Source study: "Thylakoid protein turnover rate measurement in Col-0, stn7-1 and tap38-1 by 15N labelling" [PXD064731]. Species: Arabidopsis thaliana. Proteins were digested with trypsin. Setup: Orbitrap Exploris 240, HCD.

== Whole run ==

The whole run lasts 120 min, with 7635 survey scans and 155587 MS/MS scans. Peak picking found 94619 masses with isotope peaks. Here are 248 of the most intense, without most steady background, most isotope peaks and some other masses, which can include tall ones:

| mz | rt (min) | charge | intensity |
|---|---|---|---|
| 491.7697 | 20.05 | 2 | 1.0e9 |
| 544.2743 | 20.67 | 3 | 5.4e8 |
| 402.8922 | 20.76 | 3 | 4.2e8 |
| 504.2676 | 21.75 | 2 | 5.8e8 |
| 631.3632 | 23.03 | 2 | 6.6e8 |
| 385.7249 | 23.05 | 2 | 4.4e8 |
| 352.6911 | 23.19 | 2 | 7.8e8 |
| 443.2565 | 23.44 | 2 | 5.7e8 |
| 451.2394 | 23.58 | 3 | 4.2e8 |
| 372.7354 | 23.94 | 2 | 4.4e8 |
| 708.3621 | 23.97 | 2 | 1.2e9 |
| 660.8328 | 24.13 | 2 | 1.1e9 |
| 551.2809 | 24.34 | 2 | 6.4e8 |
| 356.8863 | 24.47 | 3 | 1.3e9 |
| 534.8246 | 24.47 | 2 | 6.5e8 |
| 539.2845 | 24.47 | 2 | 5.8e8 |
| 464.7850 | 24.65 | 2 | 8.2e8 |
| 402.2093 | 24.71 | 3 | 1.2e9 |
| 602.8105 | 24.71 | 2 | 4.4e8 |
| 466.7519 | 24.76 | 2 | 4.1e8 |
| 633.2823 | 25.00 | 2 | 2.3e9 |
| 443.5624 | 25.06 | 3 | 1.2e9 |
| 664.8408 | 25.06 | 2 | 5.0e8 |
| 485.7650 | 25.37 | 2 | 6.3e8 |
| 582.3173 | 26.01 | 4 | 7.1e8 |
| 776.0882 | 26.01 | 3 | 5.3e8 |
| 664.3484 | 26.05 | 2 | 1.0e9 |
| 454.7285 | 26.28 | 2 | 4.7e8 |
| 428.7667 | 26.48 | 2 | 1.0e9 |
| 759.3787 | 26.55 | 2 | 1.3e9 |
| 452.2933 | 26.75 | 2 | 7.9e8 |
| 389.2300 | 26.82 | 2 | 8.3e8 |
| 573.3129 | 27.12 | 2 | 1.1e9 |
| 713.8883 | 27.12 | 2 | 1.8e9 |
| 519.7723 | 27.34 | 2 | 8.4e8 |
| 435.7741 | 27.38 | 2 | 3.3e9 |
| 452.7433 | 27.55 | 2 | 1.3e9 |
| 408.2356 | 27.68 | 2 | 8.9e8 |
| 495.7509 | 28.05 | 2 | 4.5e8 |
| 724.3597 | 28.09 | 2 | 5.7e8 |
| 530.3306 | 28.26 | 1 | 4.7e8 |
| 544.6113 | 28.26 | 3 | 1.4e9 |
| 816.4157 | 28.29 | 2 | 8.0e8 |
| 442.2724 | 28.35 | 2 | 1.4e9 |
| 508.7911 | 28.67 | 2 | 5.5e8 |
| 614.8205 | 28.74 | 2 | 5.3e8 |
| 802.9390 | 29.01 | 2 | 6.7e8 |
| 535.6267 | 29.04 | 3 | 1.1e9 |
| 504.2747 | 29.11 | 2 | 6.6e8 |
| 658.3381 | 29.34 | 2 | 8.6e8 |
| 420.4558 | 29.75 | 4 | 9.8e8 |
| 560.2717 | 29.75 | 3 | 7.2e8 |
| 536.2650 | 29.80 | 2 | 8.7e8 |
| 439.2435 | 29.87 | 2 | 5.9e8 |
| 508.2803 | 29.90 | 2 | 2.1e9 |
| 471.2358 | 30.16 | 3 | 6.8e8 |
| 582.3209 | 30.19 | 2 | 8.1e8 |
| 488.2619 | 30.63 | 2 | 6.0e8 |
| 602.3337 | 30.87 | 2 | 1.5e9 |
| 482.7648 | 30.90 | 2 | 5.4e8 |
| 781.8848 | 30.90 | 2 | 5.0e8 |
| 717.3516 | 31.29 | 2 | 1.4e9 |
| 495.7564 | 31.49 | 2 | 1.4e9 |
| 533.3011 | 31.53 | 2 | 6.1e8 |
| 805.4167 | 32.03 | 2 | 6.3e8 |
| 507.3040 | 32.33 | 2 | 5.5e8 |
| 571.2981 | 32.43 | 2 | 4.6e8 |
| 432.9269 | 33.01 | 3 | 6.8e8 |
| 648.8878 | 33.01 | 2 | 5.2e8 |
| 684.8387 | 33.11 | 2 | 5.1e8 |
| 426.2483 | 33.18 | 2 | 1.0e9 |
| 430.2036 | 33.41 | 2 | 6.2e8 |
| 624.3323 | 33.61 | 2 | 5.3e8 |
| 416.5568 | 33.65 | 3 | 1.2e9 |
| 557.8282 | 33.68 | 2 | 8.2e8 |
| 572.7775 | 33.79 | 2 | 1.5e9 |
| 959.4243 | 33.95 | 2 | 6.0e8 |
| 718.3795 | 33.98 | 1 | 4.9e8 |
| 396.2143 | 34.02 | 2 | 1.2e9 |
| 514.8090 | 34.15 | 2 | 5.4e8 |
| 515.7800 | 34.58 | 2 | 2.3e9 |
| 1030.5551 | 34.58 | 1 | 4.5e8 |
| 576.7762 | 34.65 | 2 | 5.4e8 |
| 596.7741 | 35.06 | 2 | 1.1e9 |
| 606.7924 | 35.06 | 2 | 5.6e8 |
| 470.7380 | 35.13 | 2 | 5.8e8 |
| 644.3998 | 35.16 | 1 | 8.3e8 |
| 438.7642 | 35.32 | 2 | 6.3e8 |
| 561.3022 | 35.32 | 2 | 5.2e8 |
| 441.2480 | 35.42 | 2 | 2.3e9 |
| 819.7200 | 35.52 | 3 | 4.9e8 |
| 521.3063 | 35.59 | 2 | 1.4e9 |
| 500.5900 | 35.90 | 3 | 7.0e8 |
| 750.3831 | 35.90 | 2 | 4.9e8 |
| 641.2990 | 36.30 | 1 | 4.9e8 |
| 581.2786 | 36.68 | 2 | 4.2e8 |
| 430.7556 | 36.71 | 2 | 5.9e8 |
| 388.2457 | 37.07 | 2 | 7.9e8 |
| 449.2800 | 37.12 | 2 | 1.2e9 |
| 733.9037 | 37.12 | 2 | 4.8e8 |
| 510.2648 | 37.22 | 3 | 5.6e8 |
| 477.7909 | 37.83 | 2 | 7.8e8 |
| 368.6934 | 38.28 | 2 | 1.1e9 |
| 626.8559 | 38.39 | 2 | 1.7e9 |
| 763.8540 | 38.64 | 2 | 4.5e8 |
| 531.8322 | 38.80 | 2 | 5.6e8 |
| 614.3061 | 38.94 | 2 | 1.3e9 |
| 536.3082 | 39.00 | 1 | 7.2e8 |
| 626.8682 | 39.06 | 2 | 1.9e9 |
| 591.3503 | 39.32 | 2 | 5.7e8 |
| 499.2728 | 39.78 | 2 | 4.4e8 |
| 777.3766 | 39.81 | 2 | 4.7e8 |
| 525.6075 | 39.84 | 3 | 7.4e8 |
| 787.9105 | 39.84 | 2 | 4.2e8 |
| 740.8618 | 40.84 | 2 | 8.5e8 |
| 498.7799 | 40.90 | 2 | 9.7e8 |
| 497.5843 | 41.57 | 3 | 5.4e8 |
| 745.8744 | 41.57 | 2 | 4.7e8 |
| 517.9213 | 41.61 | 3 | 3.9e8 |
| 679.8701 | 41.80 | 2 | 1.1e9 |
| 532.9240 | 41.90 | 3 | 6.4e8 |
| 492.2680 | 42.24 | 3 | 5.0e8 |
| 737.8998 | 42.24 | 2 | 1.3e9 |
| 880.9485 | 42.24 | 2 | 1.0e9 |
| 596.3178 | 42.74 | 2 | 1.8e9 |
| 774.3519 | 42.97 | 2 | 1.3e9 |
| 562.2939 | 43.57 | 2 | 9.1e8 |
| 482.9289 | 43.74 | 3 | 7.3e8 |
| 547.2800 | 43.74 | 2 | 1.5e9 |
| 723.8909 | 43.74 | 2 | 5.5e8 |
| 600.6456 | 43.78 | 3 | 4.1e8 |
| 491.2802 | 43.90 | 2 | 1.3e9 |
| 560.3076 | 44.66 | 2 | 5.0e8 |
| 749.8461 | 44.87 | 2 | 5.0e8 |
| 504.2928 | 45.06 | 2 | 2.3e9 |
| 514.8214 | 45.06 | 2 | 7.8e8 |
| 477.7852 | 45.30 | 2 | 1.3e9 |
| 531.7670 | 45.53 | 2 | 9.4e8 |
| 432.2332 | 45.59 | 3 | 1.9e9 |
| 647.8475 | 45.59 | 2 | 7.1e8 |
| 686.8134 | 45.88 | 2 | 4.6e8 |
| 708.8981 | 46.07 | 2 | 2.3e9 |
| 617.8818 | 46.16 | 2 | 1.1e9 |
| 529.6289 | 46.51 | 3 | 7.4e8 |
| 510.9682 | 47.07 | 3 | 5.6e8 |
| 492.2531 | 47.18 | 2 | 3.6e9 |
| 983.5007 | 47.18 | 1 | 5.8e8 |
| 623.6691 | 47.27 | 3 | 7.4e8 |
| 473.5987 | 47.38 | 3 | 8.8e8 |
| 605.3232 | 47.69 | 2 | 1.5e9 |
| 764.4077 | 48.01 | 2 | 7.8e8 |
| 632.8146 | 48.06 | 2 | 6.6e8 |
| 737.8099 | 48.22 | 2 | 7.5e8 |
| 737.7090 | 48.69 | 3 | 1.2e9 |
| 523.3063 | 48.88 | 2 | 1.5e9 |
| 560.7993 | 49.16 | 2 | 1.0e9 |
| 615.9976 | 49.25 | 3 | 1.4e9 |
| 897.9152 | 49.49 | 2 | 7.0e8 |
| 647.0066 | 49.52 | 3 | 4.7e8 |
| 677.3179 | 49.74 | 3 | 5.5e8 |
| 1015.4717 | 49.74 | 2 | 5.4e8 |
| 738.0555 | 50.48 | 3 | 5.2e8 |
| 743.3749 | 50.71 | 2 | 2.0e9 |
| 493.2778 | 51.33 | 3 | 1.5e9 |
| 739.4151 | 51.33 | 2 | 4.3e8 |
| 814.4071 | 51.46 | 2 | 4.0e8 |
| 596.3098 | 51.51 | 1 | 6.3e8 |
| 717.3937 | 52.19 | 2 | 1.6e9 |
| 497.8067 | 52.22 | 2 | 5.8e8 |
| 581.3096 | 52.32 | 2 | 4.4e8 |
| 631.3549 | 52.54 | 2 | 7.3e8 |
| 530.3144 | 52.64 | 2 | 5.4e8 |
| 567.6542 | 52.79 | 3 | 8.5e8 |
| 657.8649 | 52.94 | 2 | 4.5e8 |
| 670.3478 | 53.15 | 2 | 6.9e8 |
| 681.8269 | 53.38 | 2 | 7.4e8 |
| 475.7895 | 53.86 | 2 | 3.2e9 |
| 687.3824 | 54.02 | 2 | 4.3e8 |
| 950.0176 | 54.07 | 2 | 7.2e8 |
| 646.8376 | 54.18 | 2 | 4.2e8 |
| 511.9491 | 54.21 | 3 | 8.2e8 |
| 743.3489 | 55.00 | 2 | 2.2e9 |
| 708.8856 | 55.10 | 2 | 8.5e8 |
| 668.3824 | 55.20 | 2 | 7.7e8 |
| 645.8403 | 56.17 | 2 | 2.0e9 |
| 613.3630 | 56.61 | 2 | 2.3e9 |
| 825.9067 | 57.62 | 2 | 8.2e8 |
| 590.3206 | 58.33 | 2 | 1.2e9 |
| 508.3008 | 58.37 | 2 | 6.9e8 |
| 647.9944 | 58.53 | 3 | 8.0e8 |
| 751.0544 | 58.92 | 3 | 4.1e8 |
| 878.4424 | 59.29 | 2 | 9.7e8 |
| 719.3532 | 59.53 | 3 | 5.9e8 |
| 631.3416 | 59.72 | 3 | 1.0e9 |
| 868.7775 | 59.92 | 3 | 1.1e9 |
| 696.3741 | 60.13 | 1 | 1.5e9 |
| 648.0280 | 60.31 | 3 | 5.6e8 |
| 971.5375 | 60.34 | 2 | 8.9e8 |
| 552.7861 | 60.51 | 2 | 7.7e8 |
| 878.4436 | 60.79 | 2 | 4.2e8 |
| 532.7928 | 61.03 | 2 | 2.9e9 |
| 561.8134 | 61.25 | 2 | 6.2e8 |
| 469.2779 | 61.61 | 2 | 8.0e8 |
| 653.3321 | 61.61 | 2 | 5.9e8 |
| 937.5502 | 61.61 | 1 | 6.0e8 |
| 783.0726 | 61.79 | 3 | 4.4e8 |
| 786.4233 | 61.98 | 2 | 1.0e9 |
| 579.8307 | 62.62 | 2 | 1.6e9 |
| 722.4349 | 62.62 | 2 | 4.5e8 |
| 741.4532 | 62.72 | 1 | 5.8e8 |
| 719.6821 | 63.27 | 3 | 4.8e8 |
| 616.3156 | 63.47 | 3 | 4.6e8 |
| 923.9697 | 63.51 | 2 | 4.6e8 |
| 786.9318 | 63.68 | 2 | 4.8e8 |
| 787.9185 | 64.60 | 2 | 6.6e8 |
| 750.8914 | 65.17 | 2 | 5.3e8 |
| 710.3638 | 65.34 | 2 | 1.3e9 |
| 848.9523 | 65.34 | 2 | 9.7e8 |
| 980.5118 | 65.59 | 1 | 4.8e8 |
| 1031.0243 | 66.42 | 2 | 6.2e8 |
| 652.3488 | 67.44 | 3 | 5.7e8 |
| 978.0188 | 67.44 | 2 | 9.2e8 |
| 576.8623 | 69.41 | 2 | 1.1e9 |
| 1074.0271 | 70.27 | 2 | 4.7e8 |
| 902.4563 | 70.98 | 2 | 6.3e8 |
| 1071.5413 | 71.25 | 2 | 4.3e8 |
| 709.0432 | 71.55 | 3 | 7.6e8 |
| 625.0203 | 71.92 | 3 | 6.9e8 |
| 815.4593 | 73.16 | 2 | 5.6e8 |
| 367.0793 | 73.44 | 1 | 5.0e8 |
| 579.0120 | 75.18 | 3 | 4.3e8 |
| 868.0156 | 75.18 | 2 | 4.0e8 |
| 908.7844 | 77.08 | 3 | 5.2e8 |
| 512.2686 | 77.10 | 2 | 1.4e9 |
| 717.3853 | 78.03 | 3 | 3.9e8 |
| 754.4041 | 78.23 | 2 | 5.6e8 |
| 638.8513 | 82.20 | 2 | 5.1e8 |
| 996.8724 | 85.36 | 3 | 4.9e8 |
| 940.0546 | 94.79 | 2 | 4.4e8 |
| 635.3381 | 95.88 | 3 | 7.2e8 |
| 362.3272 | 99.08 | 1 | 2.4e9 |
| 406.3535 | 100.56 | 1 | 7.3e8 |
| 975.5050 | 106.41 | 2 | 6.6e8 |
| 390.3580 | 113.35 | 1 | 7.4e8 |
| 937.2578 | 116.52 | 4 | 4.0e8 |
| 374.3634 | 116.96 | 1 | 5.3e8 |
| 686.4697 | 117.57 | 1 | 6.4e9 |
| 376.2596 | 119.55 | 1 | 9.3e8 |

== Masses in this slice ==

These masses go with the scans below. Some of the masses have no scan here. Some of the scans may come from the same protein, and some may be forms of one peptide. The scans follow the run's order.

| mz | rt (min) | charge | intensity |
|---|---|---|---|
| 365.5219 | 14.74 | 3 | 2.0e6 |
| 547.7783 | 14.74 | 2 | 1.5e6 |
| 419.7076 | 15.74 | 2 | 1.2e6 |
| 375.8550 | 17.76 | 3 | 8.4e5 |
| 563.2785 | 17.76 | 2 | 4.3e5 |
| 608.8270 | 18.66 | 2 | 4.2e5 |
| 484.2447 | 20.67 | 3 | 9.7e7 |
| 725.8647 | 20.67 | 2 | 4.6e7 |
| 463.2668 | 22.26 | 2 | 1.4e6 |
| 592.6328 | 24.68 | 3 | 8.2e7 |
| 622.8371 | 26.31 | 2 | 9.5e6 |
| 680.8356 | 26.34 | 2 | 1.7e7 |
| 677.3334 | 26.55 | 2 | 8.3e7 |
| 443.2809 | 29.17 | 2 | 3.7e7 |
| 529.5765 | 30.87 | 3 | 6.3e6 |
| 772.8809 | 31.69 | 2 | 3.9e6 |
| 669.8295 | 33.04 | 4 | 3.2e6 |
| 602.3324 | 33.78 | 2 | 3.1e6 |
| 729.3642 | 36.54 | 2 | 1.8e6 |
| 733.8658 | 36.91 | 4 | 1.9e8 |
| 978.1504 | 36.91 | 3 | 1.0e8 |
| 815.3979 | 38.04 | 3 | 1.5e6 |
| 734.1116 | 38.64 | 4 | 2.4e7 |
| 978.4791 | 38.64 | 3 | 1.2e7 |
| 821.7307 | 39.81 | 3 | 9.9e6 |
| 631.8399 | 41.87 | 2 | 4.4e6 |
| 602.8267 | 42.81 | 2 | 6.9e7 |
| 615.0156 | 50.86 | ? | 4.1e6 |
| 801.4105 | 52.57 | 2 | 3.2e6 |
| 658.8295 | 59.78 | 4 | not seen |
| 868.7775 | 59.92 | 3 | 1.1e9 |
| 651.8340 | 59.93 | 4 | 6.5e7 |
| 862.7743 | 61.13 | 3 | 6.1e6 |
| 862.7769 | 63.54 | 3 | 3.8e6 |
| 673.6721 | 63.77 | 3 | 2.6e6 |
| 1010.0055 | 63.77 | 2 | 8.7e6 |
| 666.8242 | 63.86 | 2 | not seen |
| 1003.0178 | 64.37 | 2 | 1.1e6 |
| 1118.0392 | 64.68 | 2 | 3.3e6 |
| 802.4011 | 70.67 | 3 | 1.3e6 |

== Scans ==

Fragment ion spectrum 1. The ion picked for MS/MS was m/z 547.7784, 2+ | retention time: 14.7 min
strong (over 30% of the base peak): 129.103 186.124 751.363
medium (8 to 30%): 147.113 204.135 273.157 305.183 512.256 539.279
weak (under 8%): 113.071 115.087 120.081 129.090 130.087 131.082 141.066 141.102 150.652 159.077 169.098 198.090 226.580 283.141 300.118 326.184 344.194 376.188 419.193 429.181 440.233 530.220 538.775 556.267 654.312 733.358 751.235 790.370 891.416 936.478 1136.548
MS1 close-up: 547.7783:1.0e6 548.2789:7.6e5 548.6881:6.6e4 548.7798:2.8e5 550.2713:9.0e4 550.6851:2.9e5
Match: ASGKPDSFTGK [99%]
From: Oxygen-evolving enhancer protein 1-1, chloroplastic (PSBO1, P23321)
Assigned peaks: 147.113 is y1, 204.135 is y2, 305.183 is y3, 539.279 is y5, 654.312 is y6, 751.363 is y7, 376.188 is y7++, 440.233 is y8++, 936.478 is y9, 512.256 is y10++, 159.077 is b2, 344.194 is b4, 556.267 is b6, 790.370 is b8, 891.416 is b9, 129.103 is y1-H2O, 130.087 is y1-NH3, 186.124 is y2-H2O, 733.358 is y7-H2O, 141.066 is b2-H2O, 198.090 is b3-H2O, 326.184 is b4-H2O, 131.082 is a2, 538.775 is prec-H2O++, 273.157 is int. SGK, 300.118 is int. PDS, 120.081 is F immonium

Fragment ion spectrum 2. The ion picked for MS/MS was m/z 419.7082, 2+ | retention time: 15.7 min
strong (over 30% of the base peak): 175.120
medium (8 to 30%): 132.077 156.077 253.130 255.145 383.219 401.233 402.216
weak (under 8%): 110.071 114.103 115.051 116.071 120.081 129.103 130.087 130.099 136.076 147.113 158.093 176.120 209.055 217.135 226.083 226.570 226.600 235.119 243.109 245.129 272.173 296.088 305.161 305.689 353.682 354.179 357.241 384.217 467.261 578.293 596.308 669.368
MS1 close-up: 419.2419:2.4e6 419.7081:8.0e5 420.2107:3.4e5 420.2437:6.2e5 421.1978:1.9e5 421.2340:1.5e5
Match: NQEITPH [99%]
From: NAD(P)H-quinone oxidoreductase subunit 2 B, chloroplastic (ndhB2, P0CC33)
Assigned peaks: 156.077 is y1, 253.130 is y2, 354.179 is y3, 467.261 is y4, 596.308 is y5, 243.109 is b2, 235.119 is y2-H2O, 578.293 is y5-H2O, 353.682 is y6-H2O++, 226.083 is b2-NH3, 110.071 is H immonium

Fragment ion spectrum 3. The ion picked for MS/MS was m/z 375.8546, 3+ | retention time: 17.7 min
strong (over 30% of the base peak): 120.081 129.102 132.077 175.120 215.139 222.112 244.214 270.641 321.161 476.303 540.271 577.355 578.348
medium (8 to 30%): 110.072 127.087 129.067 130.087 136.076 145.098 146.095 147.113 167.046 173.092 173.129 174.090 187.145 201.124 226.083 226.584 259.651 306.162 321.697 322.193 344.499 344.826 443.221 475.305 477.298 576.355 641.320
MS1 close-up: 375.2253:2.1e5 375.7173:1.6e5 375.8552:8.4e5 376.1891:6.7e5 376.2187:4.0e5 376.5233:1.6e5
Against scan 2, this peptide measures about 287.14 Da heavier. Shifted by that mass: that scan's y1 to 443.221 (y3 here), y2 to 540.271 (y4 here), y3 to 641.320 (y5 here).
Match: NQEITPHMR [99%]
From: NAD(P)H-quinone oxidoreductase subunit 2 B, chloroplastic (ndhB2, P0CC33)
Assigned peaks: 175.120 is y1, 306.162 is y2, 443.221 is y3, 222.112 is y3++, 540.271 is y4, 270.641 is y4++, 641.320 is y5, 321.161 is y5++, 226.083 is b2-NH3, 110.072 is H immonium

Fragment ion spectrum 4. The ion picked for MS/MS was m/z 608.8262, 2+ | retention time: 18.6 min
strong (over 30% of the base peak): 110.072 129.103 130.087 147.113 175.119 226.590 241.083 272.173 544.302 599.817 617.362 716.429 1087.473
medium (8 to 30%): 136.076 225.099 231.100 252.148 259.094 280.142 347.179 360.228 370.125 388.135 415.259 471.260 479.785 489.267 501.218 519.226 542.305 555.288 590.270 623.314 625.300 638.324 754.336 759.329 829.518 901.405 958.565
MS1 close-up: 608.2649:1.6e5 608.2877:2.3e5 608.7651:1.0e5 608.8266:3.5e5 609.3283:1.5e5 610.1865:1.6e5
Match: EEELVKENVK [99%]
From: Oxygen-evolving enhancer protein 1-1, chloroplastic (PSBO1, P23321)
Assigned peaks: 147.113 is y1, 360.228 is y3, 489.267 is y4, 617.362 is y5, 716.429 is y6, 829.518 is y7, 415.259 is y7++, 958.565 is y8, 479.785 is y8++, 544.302 is y9++, 259.094 is b2, 388.135 is b3, 501.218 is b4, 129.103 is y1-H2O, 130.087 is y1-NH3, 471.260 is y4-H2O, 241.083 is b2-H2O, 370.125 is b3-H2O, 231.100 is a2, 599.817 is prec-H2O++

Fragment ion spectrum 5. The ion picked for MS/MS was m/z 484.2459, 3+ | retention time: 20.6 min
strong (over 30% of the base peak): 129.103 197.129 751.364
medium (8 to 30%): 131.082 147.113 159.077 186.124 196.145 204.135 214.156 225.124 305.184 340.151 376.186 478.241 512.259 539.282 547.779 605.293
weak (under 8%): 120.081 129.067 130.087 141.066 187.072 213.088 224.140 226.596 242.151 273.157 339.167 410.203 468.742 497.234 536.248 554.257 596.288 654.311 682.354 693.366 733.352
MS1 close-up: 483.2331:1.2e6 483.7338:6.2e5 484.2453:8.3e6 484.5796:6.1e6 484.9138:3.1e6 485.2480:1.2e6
Relative to scan 1, this peptide measures about 356.17 Da heavier. The peaks in common include that scan's y1, y2, y3, y5, y6, y7, y7++ and y10++.
Match: QLDASGKPDSFTGK [99%]
From: Oxygen-evolving enhancer protein 1-1, chloroplastic (PSBO1, P23321)
Assigned peaks: 147.113 is y1, 204.135 is y2, 305.184 is y3, 539.282 is y5, 654.311 is y6, 751.364 is y7, 376.186 is y7++, 468.742 is y9++, 512.259 is y10++, 547.779 is y11++, 605.293 is y12++, 242.151 is b2, 129.103 is y1-H2O, 130.087 is y1-NH3, 186.124 is y2-H2O, 733.352 is y7-H2O, 596.288 is y12-H2O++, 224.140 is b2-H2O, 225.124 is b2-NH3, 339.167 is b3-H2O, 340.151 is b3-NH3, 410.203 is b4-H2O, 497.234 is b5-H2O, 554.257 is b6-H2O, 682.354 is b7-H2O, 214.156 is a2, 478.241 is prec-H2O+++, 131.082 is int. AS-CO, 141.066 is int. AS-H2O, 159.077 is int. AS, 187.072 is int. DA, 213.088 is int. PD, 273.157 is int. SGK, 120.081 is F immonium

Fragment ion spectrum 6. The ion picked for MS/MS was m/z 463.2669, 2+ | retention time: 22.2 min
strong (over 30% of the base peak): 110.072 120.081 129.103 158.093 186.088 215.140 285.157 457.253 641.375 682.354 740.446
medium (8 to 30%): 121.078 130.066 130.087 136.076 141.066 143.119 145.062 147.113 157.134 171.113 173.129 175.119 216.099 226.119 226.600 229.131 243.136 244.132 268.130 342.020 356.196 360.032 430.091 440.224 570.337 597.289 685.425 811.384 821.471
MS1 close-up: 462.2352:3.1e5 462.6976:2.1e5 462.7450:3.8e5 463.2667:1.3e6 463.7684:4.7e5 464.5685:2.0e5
Match: NAVALPAGGR [99%]
From: Oxygen-evolving enhancer protein 1-1, chloroplastic (PSBO1, P23321) (or a close relative)
Assigned peaks: 175.119 is y1, 457.253 is y5, 229.131 is y5++, 570.337 is y6, 641.375 is y7, 740.446 is y8, 186.088 is b2, 285.157 is b3, 356.196 is b4, 440.224 is y5-NH3, 268.130 is b3-NH3, 158.093 is a2, 143.119 is int. AV-CO, 171.113 is int. AV, 226.119 is int. PAG

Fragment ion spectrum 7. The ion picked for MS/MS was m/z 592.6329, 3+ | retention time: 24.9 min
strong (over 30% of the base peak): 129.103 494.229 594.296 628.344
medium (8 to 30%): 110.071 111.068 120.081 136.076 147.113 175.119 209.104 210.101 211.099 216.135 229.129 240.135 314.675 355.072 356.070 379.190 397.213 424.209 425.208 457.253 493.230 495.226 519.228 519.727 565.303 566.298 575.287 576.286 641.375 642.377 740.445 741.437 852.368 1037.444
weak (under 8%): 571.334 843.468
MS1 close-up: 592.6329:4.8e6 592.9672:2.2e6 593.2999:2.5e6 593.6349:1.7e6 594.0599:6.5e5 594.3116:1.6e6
Against scan 6, this peptide measures about 850.36 Da heavier. The peaks in common include scan 6's y1, y5, y5++, y7 and y8.
Match: GRGGSTGYDNAVALPAGGR [60%] / none of these [40%]
From: Oxygen-evolving enhancer protein 1-1, chloroplastic (PSBO1, P23321) (or a close relative), if the peptide is right
Assigned peaks: 175.119 is y1, 457.253 is y5, 229.129 is y5++, 641.375 is y7, 740.445 is y8, 136.076 is Y immonium

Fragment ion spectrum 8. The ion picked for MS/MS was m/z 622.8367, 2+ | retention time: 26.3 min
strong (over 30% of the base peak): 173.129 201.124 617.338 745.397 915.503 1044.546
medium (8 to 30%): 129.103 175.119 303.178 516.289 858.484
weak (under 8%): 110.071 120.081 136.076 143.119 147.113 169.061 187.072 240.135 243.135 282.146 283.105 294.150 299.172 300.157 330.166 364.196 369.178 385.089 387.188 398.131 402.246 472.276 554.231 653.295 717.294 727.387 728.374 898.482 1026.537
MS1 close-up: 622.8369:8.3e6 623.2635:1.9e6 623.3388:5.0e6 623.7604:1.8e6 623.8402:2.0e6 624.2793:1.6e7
Match: SLEGLQTNVQR [99%]
From: Large ribosomal subunit protein eL13z (RPL13B, P41127)
Assigned peaks: 175.119 is y1, 303.178 is y2, 402.246 is y3, 516.289 is y4, 617.338 is y5, 745.397 is y6, 858.484 is y7, 915.503 is y8, 1044.546 is y9, 201.124 is b2, 330.166 is b3, 387.188 is b4, 727.387 is y6-H2O, 728.374 is y6-NH3, 364.196 is y6-H2O++, 898.482 is y8-NH3, 1026.537 is y9-H2O, 369.178 is b4-H2O, 173.129 is a2, 169.061 is int. EG-H2O, 187.072 is int. EG, 243.135 is int. LE, 282.146 is int. LEG-H2O, 299.172 is int. GLQ, 300.157 is int. LEG

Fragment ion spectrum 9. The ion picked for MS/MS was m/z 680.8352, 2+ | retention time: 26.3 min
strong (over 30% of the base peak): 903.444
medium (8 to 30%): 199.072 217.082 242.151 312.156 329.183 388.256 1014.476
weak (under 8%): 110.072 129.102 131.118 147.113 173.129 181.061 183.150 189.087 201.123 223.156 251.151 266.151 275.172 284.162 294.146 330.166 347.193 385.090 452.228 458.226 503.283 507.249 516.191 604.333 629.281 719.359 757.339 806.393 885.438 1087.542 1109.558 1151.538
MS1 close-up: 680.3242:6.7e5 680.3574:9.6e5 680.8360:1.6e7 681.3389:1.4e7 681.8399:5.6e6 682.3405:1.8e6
Match: ESLQPSDTDLGAK [99%]
From: Oxygen-evolving enhancer protein 1-1, chloroplastic (PSBO1, P23321) (or a close relative)
Assigned peaks: 147.113 is y1, 275.172 is y3, 388.256 is y4, 503.283 is y5, 604.333 is y6, 719.359 is y7, 806.393 is y8, 903.444 is y9, 452.228 is y9++, 217.082 is b2, 330.166 is b3, 458.226 is b4, 757.339 is b7, 129.102 is y1-H2O, 201.123 is y2-NH3, 885.438 is y9-H2O, 1014.476 is y10-NH3, 507.249 is y10-H2O++, 199.072 is b2-H2O, 312.156 is b3-H2O, 189.087 is a2, 242.151 is int. LQ, 329.183 is int. SLQ, 516.191 is int. PSDTD, 629.281 is int. PSDTDL

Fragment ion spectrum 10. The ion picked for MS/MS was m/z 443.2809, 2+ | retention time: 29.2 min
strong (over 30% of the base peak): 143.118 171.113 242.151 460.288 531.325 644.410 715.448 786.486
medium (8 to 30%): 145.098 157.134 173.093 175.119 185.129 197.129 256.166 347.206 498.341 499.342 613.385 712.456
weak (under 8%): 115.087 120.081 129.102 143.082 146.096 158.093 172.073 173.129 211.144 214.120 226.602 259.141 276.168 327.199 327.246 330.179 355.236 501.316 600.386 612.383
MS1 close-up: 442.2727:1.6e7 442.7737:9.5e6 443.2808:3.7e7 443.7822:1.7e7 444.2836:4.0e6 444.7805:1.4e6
Match: VAALALATR [99%]
From: NAD(P)H-quinone oxidoreductase subunit 2 B, chloroplastic (ndhB2, P0CC33)
Assigned peaks: 175.119 is y1, 276.168 is y2, 347.206 is y3, 460.288 is y4, 531.325 is y5, 644.410 is y6, 715.448 is y7, 786.486 is y8, 171.113 is b2, 242.151 is b3, 355.236 is b4, 158.093 is y1-NH3, 259.141 is y2-NH3, 330.179 is y3-NH3, 143.118 is a2, 115.087 is int. AA-CO, 143.082 is int. AA, 145.098 is int. AT-CO, 157.134 is int. AL-CO, 173.093 is int. AT, 185.129 is int. AL, 256.166 is int. AAL

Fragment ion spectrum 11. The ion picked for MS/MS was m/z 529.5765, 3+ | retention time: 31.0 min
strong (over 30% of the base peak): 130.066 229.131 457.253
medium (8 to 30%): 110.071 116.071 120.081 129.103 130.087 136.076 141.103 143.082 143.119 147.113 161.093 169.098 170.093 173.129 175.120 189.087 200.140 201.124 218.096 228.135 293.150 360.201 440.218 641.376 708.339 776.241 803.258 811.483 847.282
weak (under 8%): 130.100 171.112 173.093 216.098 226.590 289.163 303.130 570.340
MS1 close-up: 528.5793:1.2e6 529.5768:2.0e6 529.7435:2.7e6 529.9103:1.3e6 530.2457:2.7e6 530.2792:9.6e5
Relative to scan 6, the neutral mass is about 661.19 Da heavier. Recurring here: scan 6's y1, y5, y5++, y6 and y7. Shifted by that mass: that scan's b2 to 847.282 (b9 here).
Match: GGSTGYDNAVALPAGGR plus an aluminium ion in place of three protons (+23.958 Da), site not determined [90%]
From: Oxygen-evolving enhancer protein 1-1, chloroplastic (PSBO1, P23321) (or a close relative)
Assigned peaks: 175.120 is y1, 289.163 is y3, 360.201 is y4, 457.253 is y5, 229.131 is y5++, 570.340 is y6, 641.376 is y7, 811.483 is y9, 303.130 is b4, 776.241 is b8, 847.282 is b9, 136.076 is Y immonium

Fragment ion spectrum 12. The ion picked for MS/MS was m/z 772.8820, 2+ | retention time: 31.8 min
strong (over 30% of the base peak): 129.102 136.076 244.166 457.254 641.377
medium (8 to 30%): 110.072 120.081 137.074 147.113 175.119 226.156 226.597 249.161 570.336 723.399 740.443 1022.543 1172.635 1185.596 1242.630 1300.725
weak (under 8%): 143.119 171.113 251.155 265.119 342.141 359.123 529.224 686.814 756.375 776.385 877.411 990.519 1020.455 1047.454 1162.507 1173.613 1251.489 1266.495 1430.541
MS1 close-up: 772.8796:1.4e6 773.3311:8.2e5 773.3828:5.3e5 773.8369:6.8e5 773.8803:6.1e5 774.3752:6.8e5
Against scan 11, this peptide measures about 41.96 Da lighter. The peaks in common include that scan's y1, y5, y6 and y7.
Match: GGSTGYD(-18.01)NAVALPAGGR [85%] / none of these [15%]
From: Oxygen-evolving enhancer protein 1-1, chloroplastic (PSBO1, P23321) (or a close relative)
Assigned peaks: 175.119 is y1, 457.254 is y5, 570.336 is y6, 641.377 is y7, 740.443 is y8, 1022.543 is y11, 1185.596 is y12, 1242.630 is y13, 342.141 is b5-H2O, 143.119 is int. AV-CO, 171.113 is int. AV, 136.076 is Y immonium

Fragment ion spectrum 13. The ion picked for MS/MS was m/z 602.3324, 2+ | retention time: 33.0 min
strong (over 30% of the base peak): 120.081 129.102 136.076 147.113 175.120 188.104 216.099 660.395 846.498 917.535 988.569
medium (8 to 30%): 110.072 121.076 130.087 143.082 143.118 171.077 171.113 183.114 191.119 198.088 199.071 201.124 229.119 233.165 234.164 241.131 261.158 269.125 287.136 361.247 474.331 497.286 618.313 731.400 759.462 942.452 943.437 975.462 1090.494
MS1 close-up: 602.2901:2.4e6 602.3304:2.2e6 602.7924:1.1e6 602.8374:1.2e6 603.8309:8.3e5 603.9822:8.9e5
Match: NTAASVGEITLK [99%]
From: Oxygen-evolving enhancer protein 1-1, chloroplastic (PSBO1, P23321) (or a close relative)
Assigned peaks: 147.113 is y1, 361.247 is y3, 474.331 is y4, 660.395 is y6, 759.462 is y7, 846.498 is y8, 917.535 is y9, 988.569 is y10, 216.099 is b2, 287.136 is b3, 129.102 is y1-H2O, 130.087 is y1-NH3, 198.088 is b2-H2O, 199.071 is b2-NH3, 269.125 is b3-H2O, 188.104 is a2, 143.082 is int. AA
Likely co-fragmented peptide: LDDELDNIEK (2+, m/z 602.29): 229.119 is b2, 618.313 is y5, 731.400 is y6, 975.462 is y8, 1090.494 is y9

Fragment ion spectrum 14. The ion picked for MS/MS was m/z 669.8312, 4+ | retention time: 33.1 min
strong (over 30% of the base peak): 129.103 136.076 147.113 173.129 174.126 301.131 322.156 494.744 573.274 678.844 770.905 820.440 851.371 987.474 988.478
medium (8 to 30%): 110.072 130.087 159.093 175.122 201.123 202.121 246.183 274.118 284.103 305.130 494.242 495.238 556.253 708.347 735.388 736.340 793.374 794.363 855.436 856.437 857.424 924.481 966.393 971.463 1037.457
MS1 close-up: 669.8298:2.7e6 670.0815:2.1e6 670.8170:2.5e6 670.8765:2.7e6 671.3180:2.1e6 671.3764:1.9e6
Match: GRGGSTGYDN(+0.98)AVALPAGGRGDEEELVK [85%] / GRGGSTGYDNAVALPAGGRGDEEELVK picked at isotope +1 [5%]
From: Oxygen-evolving enhancer protein 1-1, chloroplastic (PSBO1, P23321)
Assigned peaks (best match): 147.113 is y1, 246.183 is y2, 678.844 is y13++, 735.388 is y14++, 770.905 is y15++, 820.440 is y16++, 573.274 is b7, 736.340 is b8, 851.371 is b9, 966.393 is b10, 129.103 is y1-H2O, 130.087 is y1-NH3, 556.253 is b7-NH3, 793.374 is b18-NH3++, 708.347 is a8, 136.076 is Y immonium

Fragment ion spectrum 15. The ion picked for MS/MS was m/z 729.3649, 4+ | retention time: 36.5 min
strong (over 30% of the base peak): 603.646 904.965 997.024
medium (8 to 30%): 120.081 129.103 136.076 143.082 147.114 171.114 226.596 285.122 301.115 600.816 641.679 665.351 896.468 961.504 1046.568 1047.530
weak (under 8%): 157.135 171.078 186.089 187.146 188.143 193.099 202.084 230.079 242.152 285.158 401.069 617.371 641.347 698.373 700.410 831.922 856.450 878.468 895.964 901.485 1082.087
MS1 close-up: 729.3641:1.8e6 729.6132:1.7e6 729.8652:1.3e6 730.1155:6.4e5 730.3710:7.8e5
Match: no reliable match

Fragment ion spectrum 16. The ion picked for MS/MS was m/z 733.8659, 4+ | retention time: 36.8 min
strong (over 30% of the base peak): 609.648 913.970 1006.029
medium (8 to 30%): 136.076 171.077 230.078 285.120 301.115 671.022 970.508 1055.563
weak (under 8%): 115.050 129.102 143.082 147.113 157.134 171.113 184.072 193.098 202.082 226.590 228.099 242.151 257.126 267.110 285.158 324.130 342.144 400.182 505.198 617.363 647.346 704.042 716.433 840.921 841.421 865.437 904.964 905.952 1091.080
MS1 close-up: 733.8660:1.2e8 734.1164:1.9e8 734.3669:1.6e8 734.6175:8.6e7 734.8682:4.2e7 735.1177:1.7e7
Compared with scan 4, this peptide measures about 1715.80 Da heavier. Shared peaks include scan 4's y1, y5 and y6.
Match: GGSTGYDNAVALPAGGRGDEEELVKENVK [90%]
From: Oxygen-evolving enhancer protein 1-1, chloroplastic (PSBO1, P23321)
Assigned peaks: 147.113 is y1, 617.363 is y5, 716.433 is y6, 865.437 is y16++, 913.970 is y17++, 609.648 is y17+++, 970.508 is y18++, 647.346 is y18+++, 1006.029 is y19++, 671.022 is y19+++, 1055.563 is y20++, 704.042 is y20+++, 1091.080 is y21++, 115.050 is b2, 202.082 is b3, 129.102 is y1-H2O, 904.964 is y17-H2O++, 184.072 is b3-H2O, 285.120 is b4-H2O, 342.144 is b5-H2O, 171.113 is int. AV, 230.078 is int. DN, 242.151 is int. AVA, 285.158 is int. NAV, 301.115 is int. DNA, 400.182 is int. DNAV, 136.076 is Y immonium

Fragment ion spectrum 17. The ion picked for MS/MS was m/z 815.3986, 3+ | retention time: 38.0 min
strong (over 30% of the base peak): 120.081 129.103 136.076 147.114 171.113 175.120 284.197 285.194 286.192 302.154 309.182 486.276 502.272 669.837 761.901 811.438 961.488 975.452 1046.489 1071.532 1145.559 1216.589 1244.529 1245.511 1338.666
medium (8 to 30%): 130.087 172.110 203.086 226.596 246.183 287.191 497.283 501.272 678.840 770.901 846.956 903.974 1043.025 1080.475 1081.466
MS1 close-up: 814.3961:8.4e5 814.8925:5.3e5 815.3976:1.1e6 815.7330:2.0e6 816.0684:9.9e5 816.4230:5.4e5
Match: not identified

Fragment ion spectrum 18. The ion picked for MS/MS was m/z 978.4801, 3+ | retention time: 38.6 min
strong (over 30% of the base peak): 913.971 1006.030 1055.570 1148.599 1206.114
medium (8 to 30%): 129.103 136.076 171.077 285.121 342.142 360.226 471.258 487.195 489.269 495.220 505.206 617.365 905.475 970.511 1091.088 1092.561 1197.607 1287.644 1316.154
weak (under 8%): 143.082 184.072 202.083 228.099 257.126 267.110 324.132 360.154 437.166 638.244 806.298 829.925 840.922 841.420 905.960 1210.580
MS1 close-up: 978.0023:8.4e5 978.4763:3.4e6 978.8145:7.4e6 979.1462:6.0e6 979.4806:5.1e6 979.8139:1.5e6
Compared with scan 16, the neutral mass is about 0.98 Da heavier. The peaks in common include that scan's b3, y5, y17++, y18++, y19++, y20++ and y21++.
Match: GGSTGYDN(+0.98)AVALPAGGRGDEEELVKENVK [99%]
From: Oxygen-evolving enhancer protein 1-1, chloroplastic (PSBO1, P23321)
Assigned peaks: 360.226 is y3, 489.269 is y4, 617.365 is y5, 829.925 is y15++, 913.971 is y17++, 970.511 is y18++, 1006.030 is y19++, 1055.570 is y20++, 1091.088 is y21++, 1148.599 is y22++, 1206.114 is y23++, 1287.644 is y24++, 1316.154 is y25++, 202.083 is b3, 360.154 is b5, 638.244 is b7, 129.103 is y1-H2O, 471.258 is y4-H2O, 1197.607 is y23-NH3++, 184.072 is b3-H2O, 285.121 is b4-H2O, 342.142 is b5-H2O, 505.206 is b6-H2O, 806.298 is b9-H2O, 437.166 is int. TGYD, 136.076 is Y immonium

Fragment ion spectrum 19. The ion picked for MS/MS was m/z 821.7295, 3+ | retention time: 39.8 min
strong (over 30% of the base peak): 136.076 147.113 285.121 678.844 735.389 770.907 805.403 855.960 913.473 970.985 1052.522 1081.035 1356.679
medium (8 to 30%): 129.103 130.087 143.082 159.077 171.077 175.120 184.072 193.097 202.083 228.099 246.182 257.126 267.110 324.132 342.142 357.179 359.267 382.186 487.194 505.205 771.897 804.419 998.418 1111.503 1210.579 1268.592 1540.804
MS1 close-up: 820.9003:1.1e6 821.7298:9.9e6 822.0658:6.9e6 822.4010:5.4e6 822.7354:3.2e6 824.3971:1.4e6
Relative to scan 14, the neutral mass is about 213.13 Da lighter. Recurring here: scan 14's y1, y2, y13++, y14++ and y15++.
Match: GGSTGYDN(+0.98)AVALPAGGRGDEEELVK [99%]
From: Oxygen-evolving enhancer protein 1-1, chloroplastic (PSBO1, P23321)
Assigned peaks: 147.113 is y1, 246.182 is y2, 359.267 is y3, 1356.679 is y13, 678.844 is y13++, 735.389 is y14++, 1540.804 is y15, 770.907 is y15++, 855.960 is y17++, 913.473 is y18++, 970.985 is y19++, 1052.522 is y20++, 1081.035 is y21++, 202.083 is b3, 129.103 is y1-H2O, 130.087 is y1-NH3, 184.072 is b3-H2O, 285.121 is b4-H2O, 342.142 is b5-H2O, 505.205 is b6-H2O, 159.077 is int. TG, 357.179 is int. N(+0.98)AVA, 136.076 is Y immonium

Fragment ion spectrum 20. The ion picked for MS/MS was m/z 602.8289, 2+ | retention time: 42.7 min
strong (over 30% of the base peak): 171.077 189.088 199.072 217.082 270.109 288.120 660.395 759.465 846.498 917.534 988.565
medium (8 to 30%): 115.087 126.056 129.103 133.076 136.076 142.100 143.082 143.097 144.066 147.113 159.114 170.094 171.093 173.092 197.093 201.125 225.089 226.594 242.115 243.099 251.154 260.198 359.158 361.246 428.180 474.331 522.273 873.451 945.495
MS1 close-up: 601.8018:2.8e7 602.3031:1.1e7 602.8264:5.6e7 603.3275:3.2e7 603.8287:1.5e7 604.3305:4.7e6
Against scan 13, this peptide measures about 0.99 Da heavier. Shared peaks include that scan's y1, y3, y4, y6, y7, y8, y9 and y10. Moved by the same mass: scan 13's b3 to 288.120.
Match: N(+0.98)TAASVGEITLK [98%]
From: Oxygen-evolving enhancer protein 1-1, chloroplastic (PSBO1, P23321) (or a close relative)
Assigned peaks: 147.113 is y1, 260.198 is y2, 361.246 is y3, 474.331 is y4, 660.395 is y6, 759.465 is y7, 846.498 is y8, 917.534 is y9, 988.565 is y10, 217.082 is b2, 288.120 is b3, 359.158 is b4, 129.103 is y1-H2O, 199.072 is b2-H2O, 270.109 is b3-H2O, 428.180 is b5-H2O, 189.088 is a2, 115.087 is int. AA-CO, 143.082 is int. AA, 173.092 is int. TA

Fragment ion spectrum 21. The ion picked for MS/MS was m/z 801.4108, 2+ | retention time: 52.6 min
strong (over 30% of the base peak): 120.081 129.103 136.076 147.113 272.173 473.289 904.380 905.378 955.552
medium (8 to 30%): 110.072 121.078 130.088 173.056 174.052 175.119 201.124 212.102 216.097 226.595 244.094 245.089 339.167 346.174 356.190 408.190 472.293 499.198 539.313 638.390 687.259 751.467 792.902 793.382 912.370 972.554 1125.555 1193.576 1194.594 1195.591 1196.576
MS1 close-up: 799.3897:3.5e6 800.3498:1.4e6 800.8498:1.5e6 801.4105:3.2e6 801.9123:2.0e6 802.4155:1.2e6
Match: ISYLADNLTTSFEK [60%] / none of these [40%]
From: Protein PLASTID MOVEMENT IMPAIRED 2 (PMI2, Q9C9N6), if the peptide is right
Assigned peaks: 147.113 is y1, 1125.555 is y10, 201.124 is b2, 129.103 is y1-H2O, 130.088 is y1-NH3, 346.174 is b3-H2O, 792.902 is prec-NH3++, 120.081 is F immonium, 136.076 is Y immonium

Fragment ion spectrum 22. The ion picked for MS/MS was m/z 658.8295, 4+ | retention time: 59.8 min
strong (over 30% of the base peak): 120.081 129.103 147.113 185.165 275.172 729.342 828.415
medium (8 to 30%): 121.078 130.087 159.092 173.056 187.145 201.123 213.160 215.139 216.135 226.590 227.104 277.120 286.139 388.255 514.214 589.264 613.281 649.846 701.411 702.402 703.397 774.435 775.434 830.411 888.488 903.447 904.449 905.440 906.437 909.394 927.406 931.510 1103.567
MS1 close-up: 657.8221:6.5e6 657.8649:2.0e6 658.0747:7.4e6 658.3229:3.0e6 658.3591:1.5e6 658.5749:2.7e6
Match: unknown

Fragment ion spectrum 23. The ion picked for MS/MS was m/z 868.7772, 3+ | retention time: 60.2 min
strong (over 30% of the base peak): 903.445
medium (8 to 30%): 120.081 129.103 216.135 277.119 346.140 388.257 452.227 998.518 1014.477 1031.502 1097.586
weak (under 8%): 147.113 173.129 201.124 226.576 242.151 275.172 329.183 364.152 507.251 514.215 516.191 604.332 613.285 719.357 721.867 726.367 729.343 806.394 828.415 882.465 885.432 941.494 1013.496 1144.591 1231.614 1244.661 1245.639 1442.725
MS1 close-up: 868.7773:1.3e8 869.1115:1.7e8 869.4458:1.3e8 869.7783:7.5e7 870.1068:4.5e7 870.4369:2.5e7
Compared with scan 9, the neutral mass is about 1243.65 Da heavier. Recurring here: scan 9's y1, y3, y4, y6, y7, y8, y9 and y9++.
Match: SKPETGEVIGVFESLQPSDTDLGAK [99%]
From: Oxygen-evolving enhancer protein 1-1, chloroplastic (PSBO1, P23321) (or a close relative)
Assigned peaks: 147.113 is y1, 275.172 is y3, 388.257 is y4, 604.332 is y6, 719.357 is y7, 806.394 is y8, 903.445 is y9, 452.227 is y9++, 1031.502 is y10, 1144.591 is y11, 1231.614 is y12, 216.135 is b2, 729.343 is b7, 828.415 is b8, 941.494 is b9, 998.518 is b10, 1097.586 is b11, 1244.661 is b12, 129.103 is y1-H2O, 201.124 is y2-NH3, 885.432 is y9-H2O, 1013.496 is y10-H2O, 1014.477 is y10-NH3, 507.251 is y10-H2O++, 1442.725 is b14-H2O, 721.867 is b14-H2O++, 242.151 is int. LQ, 277.119 is int. FE, 329.183 is int. SLQ, 346.140 is int. FES-H2O, 364.152 is int. FES, 514.215 is int. PETGE, 516.191 is int. PSDTD, 613.285 is int. PETGEV, 120.081 is F immonium

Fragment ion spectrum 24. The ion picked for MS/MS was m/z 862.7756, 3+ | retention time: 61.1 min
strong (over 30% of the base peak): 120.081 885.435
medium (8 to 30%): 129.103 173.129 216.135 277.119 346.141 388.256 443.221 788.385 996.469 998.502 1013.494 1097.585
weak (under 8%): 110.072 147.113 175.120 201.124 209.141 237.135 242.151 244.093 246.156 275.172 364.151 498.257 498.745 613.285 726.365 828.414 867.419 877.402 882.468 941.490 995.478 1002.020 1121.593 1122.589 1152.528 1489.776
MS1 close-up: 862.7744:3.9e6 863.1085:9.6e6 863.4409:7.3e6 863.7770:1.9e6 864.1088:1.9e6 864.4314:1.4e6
Match: SKPETGEVIGVFESLQPSD(-18.01)TDLGAK [15%] / SKPETGEVIGVFESLQPSDTD(-18.01)LGAK [15%] / SKPETGEVIGVFESLQPSDT(-18.01)DLGAK [5%] / none of these [65%]
From: Oxygen-evolving enhancer protein 1-1, chloroplastic (PSBO1, P23321) (or a close relative), if the peptide is right
Assigned peaks (best match): 147.113 is y1, 275.172 is y3, 388.256 is y4, 788.385 is y8, 885.435 is y9, 443.221 is y9++, 1013.494 is y10, 216.135 is b2, 828.414 is b8, 941.490 is b9, 1097.585 is b11, 129.103 is y1-H2O, 201.124 is y2-NH3, 867.419 is y9-H2O, 995.478 is y10-H2O, 996.469 is y10-NH3, 242.151 is int. LQ, 277.119 is int. FE, 346.141 is int. FES-H2O, 364.151 is int. FES, 613.285 is int. PETGEV, 120.081 is F immonium

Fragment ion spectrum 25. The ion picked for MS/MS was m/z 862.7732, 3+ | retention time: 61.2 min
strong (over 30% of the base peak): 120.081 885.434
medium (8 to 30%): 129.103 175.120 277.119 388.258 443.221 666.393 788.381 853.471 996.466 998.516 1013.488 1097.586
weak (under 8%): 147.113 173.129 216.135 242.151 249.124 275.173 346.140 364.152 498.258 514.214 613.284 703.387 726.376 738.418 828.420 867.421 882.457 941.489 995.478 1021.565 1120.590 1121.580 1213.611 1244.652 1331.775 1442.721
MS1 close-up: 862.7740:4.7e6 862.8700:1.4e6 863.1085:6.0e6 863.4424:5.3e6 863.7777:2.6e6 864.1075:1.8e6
Match: SKPETGEVIGVFESLQPSD(-18.01)TDLGAK [35%] / SKPETGEVIGVFESLQPSDTD(-18.01)LGAK [35%] / SKPETGEVIGVFESLQPSDT(-18.01)DLGAK [10%] / SKPETGEVIGVFESLQPS(-18.01)DTDLGAK [5%]
From: Oxygen-evolving enhancer protein 1-1, chloroplastic (PSBO1, P23321) (or a close relative)
Assigned peaks (best match): 147.113 is y1, 275.173 is y3, 388.258 is y4, 788.381 is y8, 885.434 is y9, 443.221 is y9++, 1013.488 is y10, 1213.611 is y12, 216.135 is b2, 828.420 is b8, 941.489 is b9, 998.516 is b10, 1097.586 is b11, 1244.652 is b12, 129.103 is y1-H2O, 867.421 is y9-H2O, 995.478 is y10-H2O, 996.466 is y10-NH3, 1442.721 is b14-H2O, 242.151 is int. LQ, 249.124 is int. FE-CO, 277.119 is int. FE, 346.140 is int. FES-H2O, 364.152 is int. FES, 514.214 is int. PETGE, 613.284 is int. PETGEV, 120.081 is F immonium

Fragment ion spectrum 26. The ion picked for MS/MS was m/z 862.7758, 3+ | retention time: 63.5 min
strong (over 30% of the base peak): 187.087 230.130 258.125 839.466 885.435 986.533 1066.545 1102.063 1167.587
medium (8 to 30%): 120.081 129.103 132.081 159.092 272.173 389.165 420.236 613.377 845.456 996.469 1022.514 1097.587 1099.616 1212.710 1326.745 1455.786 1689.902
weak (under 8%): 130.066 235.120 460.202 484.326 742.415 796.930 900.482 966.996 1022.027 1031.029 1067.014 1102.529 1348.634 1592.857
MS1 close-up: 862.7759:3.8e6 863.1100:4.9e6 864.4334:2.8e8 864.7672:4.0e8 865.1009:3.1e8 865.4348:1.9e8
Match: no reliable match

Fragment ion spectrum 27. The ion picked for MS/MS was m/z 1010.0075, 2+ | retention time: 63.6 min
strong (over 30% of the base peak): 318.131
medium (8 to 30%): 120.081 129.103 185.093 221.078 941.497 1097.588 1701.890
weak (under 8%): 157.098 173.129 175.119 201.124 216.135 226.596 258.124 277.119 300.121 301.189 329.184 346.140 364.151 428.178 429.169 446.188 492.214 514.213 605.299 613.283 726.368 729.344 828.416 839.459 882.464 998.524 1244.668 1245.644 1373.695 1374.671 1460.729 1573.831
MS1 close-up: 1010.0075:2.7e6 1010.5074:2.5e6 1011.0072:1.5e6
Compared with scan 23, the neutral mass is about 585.31 Da lighter. Recurring here: scan 23's b2, b7, b8, b9, b10, b11 and b12. Shifted by that mass: scan 23's y8 to 221.078 (y2 here), y9 to 318.131 (y3 here), y10 to 446.188 (y4 here).
Match: SKPETGEVIGVFESLQPSD [99%]
From: Oxygen-evolving enhancer protein 1-1, chloroplastic (PSBO1, P23321) (or a close relative)
Assigned peaks: 221.078 is y2, 318.131 is y3, 446.188 is y4, 216.135 is b2, 729.344 is b7, 828.416 is b8, 941.497 is b9, 998.524 is b10, 1097.588 is b11, 1244.668 is b12, 1373.695 is b13, 1460.729 is b14, 1573.831 is b15, 1701.890 is b16, 300.121 is y3-H2O, 428.178 is y4-H2O, 429.169 is y4-NH3, 129.103 is int. GV-CO, 157.098 is int. GV, 173.129 is int. SL-CO, 185.093 is int. PS, 201.124 is int. SL, 277.119 is int. FE, 329.184 is int. SLQ, 346.140 is int. FES-H2O, 364.151 is int. FES, 514.213 is int. PETGE, 613.283 is int. PETGEV, 120.081 is F immonium

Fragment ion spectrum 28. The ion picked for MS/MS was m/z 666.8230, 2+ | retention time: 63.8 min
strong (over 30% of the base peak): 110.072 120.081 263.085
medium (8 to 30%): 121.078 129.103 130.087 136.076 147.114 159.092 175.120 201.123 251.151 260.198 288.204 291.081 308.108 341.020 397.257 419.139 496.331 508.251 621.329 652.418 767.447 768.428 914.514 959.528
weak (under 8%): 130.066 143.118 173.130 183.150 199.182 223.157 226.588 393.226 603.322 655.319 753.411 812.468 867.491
Match: C(+57.02)FQ(-17.03)FDGVVHIK [75%] / none of these [25%]
From: Eukaryotic translation initiation factor 2 subunit alpha homolog (At2g40290, Q9SIZ2), if the peptide is right
Assigned peaks: 147.114 is y1, 260.198 is y2, 397.257 is y3, 496.331 is y4, 652.418 is y6, 767.447 is y7, 914.514 is y8, 308.108 is b2, 419.139 is b3, 129.103 is y1-H2O, 130.087 is y1-NH3, 223.157 is int. HI-CO, 251.151 is int. HI, 393.226 is int. GVVH, 110.072 is H immonium, 120.081 is F immonium

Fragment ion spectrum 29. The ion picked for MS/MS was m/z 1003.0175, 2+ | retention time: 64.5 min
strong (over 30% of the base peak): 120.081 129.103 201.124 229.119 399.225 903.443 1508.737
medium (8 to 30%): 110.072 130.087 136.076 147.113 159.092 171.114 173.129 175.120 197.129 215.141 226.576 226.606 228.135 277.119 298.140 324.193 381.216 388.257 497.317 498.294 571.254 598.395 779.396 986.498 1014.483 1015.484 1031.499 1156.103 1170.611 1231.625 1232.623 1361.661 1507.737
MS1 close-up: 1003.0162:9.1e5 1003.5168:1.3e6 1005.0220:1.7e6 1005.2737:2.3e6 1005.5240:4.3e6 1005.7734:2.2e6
Compared with scan 23, the neutral mass is about 599.29 Da lighter. Recurring here: that scan's y1, y4, y9, y10 and y12. Shifted by that mass: that scan's b8 to 229.119 (b2 here), b10 to 399.225 (b4 here), b11 to 498.294 (b5 here).
Match: EVIGVFESLQPSDTDLGAK [90%]
From: Oxygen-evolving enhancer protein 1-1, chloroplastic (PSBO1, P23321) (or a close relative)
Assigned peaks: 147.113 is y1, 388.257 is y4, 903.443 is y9, 1031.499 is y10, 1231.625 is y12, 1507.737 is y14, 229.119 is b2, 399.225 is b4, 498.294 is b5, 129.103 is y1-H2O, 130.087 is y1-NH3, 1014.483 is y10-NH3, 324.193 is b3-H2O, 381.216 is b4-H2O, 201.124 is a2, 171.114 is int. IG, 277.119 is int. FE, 120.081 is F immonium, 1015.484 is y10-NH3 iso1, 1232.623 is y12 iso1

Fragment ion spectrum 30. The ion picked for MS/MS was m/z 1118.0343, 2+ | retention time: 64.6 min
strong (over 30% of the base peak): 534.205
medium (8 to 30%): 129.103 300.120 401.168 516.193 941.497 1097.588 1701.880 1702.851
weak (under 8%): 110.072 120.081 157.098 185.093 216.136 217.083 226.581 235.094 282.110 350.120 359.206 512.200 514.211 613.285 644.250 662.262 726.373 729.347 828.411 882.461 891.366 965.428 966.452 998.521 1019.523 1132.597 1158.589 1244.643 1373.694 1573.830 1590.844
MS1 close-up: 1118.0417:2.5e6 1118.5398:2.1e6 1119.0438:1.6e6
Compared with scan 27, this peptide measures about 216.05 Da heavier. Recurring here: scan 27's b8, b9, b10, b11, b12, b13, b15 and b16.
Match: SKPETGEVIGVFESLQPSDTD [99%]
From: Oxygen-evolving enhancer protein 1-1, chloroplastic (PSBO1, P23321) (or a close relative)
Assigned peaks: 235.094 is y2, 350.120 is y3, 534.205 is y5, 662.262 is y6, 216.136 is b2, 729.347 is b7, 828.411 is b8, 941.497 is b9, 998.521 is b10, 1097.588 is b11, 1244.643 is b12, 1373.694 is b13, 1573.830 is b15, 1701.880 is b16, 217.083 is y2-H2O, 516.193 is y5-H2O, 644.250 is y6-H2O, 129.103 is int. GV-CO, 157.098 is int. GV, 185.093 is int. PS, 282.110 is int. PSD-H2O, 300.120 is int. PSD, 401.168 is int. PSDT, 613.285 is int. PETGEV, 120.081 is F immonium

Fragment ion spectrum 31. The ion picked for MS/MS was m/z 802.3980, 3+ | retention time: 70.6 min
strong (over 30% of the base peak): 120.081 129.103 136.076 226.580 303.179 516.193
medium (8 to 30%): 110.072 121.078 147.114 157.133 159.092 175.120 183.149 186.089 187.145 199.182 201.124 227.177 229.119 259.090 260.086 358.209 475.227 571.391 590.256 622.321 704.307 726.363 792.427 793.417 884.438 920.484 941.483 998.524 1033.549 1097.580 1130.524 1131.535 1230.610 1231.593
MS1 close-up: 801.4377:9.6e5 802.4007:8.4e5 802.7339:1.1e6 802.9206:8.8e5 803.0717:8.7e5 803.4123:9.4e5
Relative to scan 30, this peptide measures about 170.12 Da heavier. The peaks in common include scan 30's b9, b10 and b11. Moved by the same mass: that scan's y5 to 704.307 (y7 here).
Match: SKPETGEVIGVFESLQPSDTDLG [60%] / none of these [40%]
From: Oxygen-evolving enhancer protein 1-1, chloroplastic (PSBO1, P23321) (or a close relative), if the peptide is right
Assigned peaks: 704.307 is y7, 941.483 is b9, 998.524 is b10, 1097.580 is b11, 120.081 is F immonium

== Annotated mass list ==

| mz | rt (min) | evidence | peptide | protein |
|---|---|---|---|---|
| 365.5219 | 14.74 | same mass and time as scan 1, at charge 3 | ASGKPDSFTGK | PSBO1 |
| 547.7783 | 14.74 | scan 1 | ASGKPDSFTGK | PSBO1 |
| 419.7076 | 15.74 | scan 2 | NQEITPH | ndhB2 |
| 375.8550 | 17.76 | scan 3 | NQEITPHMR | ndhB2 |
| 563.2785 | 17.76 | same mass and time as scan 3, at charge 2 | NQEITPHMR | ndhB2 |
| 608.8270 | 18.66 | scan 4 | EEELVKENVK | PSBO1 |
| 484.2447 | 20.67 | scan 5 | QLDASGKPDSFTGK | PSBO1 |
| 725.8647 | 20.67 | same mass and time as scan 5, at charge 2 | QLDASGKPDSFTGK | PSBO1 |
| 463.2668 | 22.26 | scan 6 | NAVALPAGGR | PSBO1 (or a close relative) |
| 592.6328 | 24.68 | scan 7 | GRGGSTGYDNAVALPAGGR (uncertain) | PSBO1 (or a close relative), if the peptide is right |
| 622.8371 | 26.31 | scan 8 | SLEGLQTNVQR | RPL13B |
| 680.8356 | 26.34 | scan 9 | ESLQPSDTDLGAK | PSBO1 (or a close relative) |
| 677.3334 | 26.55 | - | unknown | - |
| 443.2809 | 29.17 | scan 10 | VAALALATR | ndhB2 |
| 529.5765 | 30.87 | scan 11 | GGSTGYDNAVALPAGGR + an aluminium ion in place of three protons (+23.958 Da) (site open) | PSBO1 (or a close relative) |
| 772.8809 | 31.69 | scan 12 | GGSTGYD(-18.01)NAVALPAGGR | PSBO1 (or a close relative) |
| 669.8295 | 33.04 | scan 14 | GRGGSTGYDN(+0.98)AVALPAGGRGDEEELVK | PSBO1 |
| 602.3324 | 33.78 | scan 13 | NTAASVGEITLK | PSBO1 (or a close relative) |
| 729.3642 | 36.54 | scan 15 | unknown | - |
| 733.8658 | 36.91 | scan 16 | GGSTGYDNAVALPAGGRGDEEELVKENVK | PSBO1 |
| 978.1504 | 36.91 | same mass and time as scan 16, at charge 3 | GGSTGYDNAVALPAGGRGDEEELVKENVK | PSBO1 |
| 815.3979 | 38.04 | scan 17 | unknown | - |
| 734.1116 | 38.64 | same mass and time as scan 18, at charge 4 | GGSTGYDN(+0.98)AVALPAGGRGDEEELVKENVK | PSBO1 |
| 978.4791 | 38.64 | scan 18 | GGSTGYDN(+0.98)AVALPAGGRGDEEELVKENVK | PSBO1 |
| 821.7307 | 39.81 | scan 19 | GGSTGYDN(+0.98)AVALPAGGRGDEEELVK | PSBO1 |
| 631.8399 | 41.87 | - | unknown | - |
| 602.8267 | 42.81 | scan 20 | N(+0.98)TAASVGEITLK | PSBO1 (or a close relative) |
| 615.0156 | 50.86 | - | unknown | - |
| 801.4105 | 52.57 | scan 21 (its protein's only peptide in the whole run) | ISYLADNLTTSFEK (uncertain) | PMI2, if the peptide is right (rests on one peptide) |
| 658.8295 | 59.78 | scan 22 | unknown | - |
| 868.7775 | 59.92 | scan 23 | SKPETGEVIGVFESLQPSDTDLGAK | PSBO1 (or a close relative) |
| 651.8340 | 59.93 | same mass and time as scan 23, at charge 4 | SKPETGEVIGVFESLQPSDTDLGAK | PSBO1 (or a close relative) |
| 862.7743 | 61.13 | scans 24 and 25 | SKPETGEVIGVFESLQPSD(-18.01)TDLGAK (site uncertain) | PSBO1 (or a close relative) |
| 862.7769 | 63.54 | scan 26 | unknown | - |
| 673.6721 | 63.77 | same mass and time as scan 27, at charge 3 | SKPETGEVIGVFESLQPSD | PSBO1 (or a close relative) |
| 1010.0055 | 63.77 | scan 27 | SKPETGEVIGVFESLQPSD | PSBO1 (or a close relative) |
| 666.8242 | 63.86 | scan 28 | C(+57.02)FQ(-17.03)FDGVVHIK (uncertain) | At2g40290, if the peptide is right |
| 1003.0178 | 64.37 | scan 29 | EVIGVFESLQPSDTDLGAK | PSBO1 (or a close relative) |
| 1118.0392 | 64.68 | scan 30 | SKPETGEVIGVFESLQPSDTD | PSBO1 (or a close relative) |
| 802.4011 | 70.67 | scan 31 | SKPETGEVIGVFESLQPSDTDLG (uncertain) | PSBO1 (or a close relative), if the peptide is right |

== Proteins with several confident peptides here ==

- Scans 1, 4, 5, 6, 9, 11, 12, 13, 14, 16, 18, 19, 20, 23, 25, 27, 29 and 30: 14 peptides of Oxygen-evolving enhancer protein 1-1, chloroplastic (PSBO1, P23321). These scans cover residues 217-230, 246-288 and 292-316 of its 332 residues. 8 of the peptides could also come from a close relative. Scans 7, 24 and 31 may belong here too.
- Scans 2, 3 and 10: 3 peptides of NAD(P)H-quinone oxidoreductase subunit 2 B, chloroplastic (ndhB2, P0CC33). These scans cover residues 274-282 and 459-467 of its 512 residues.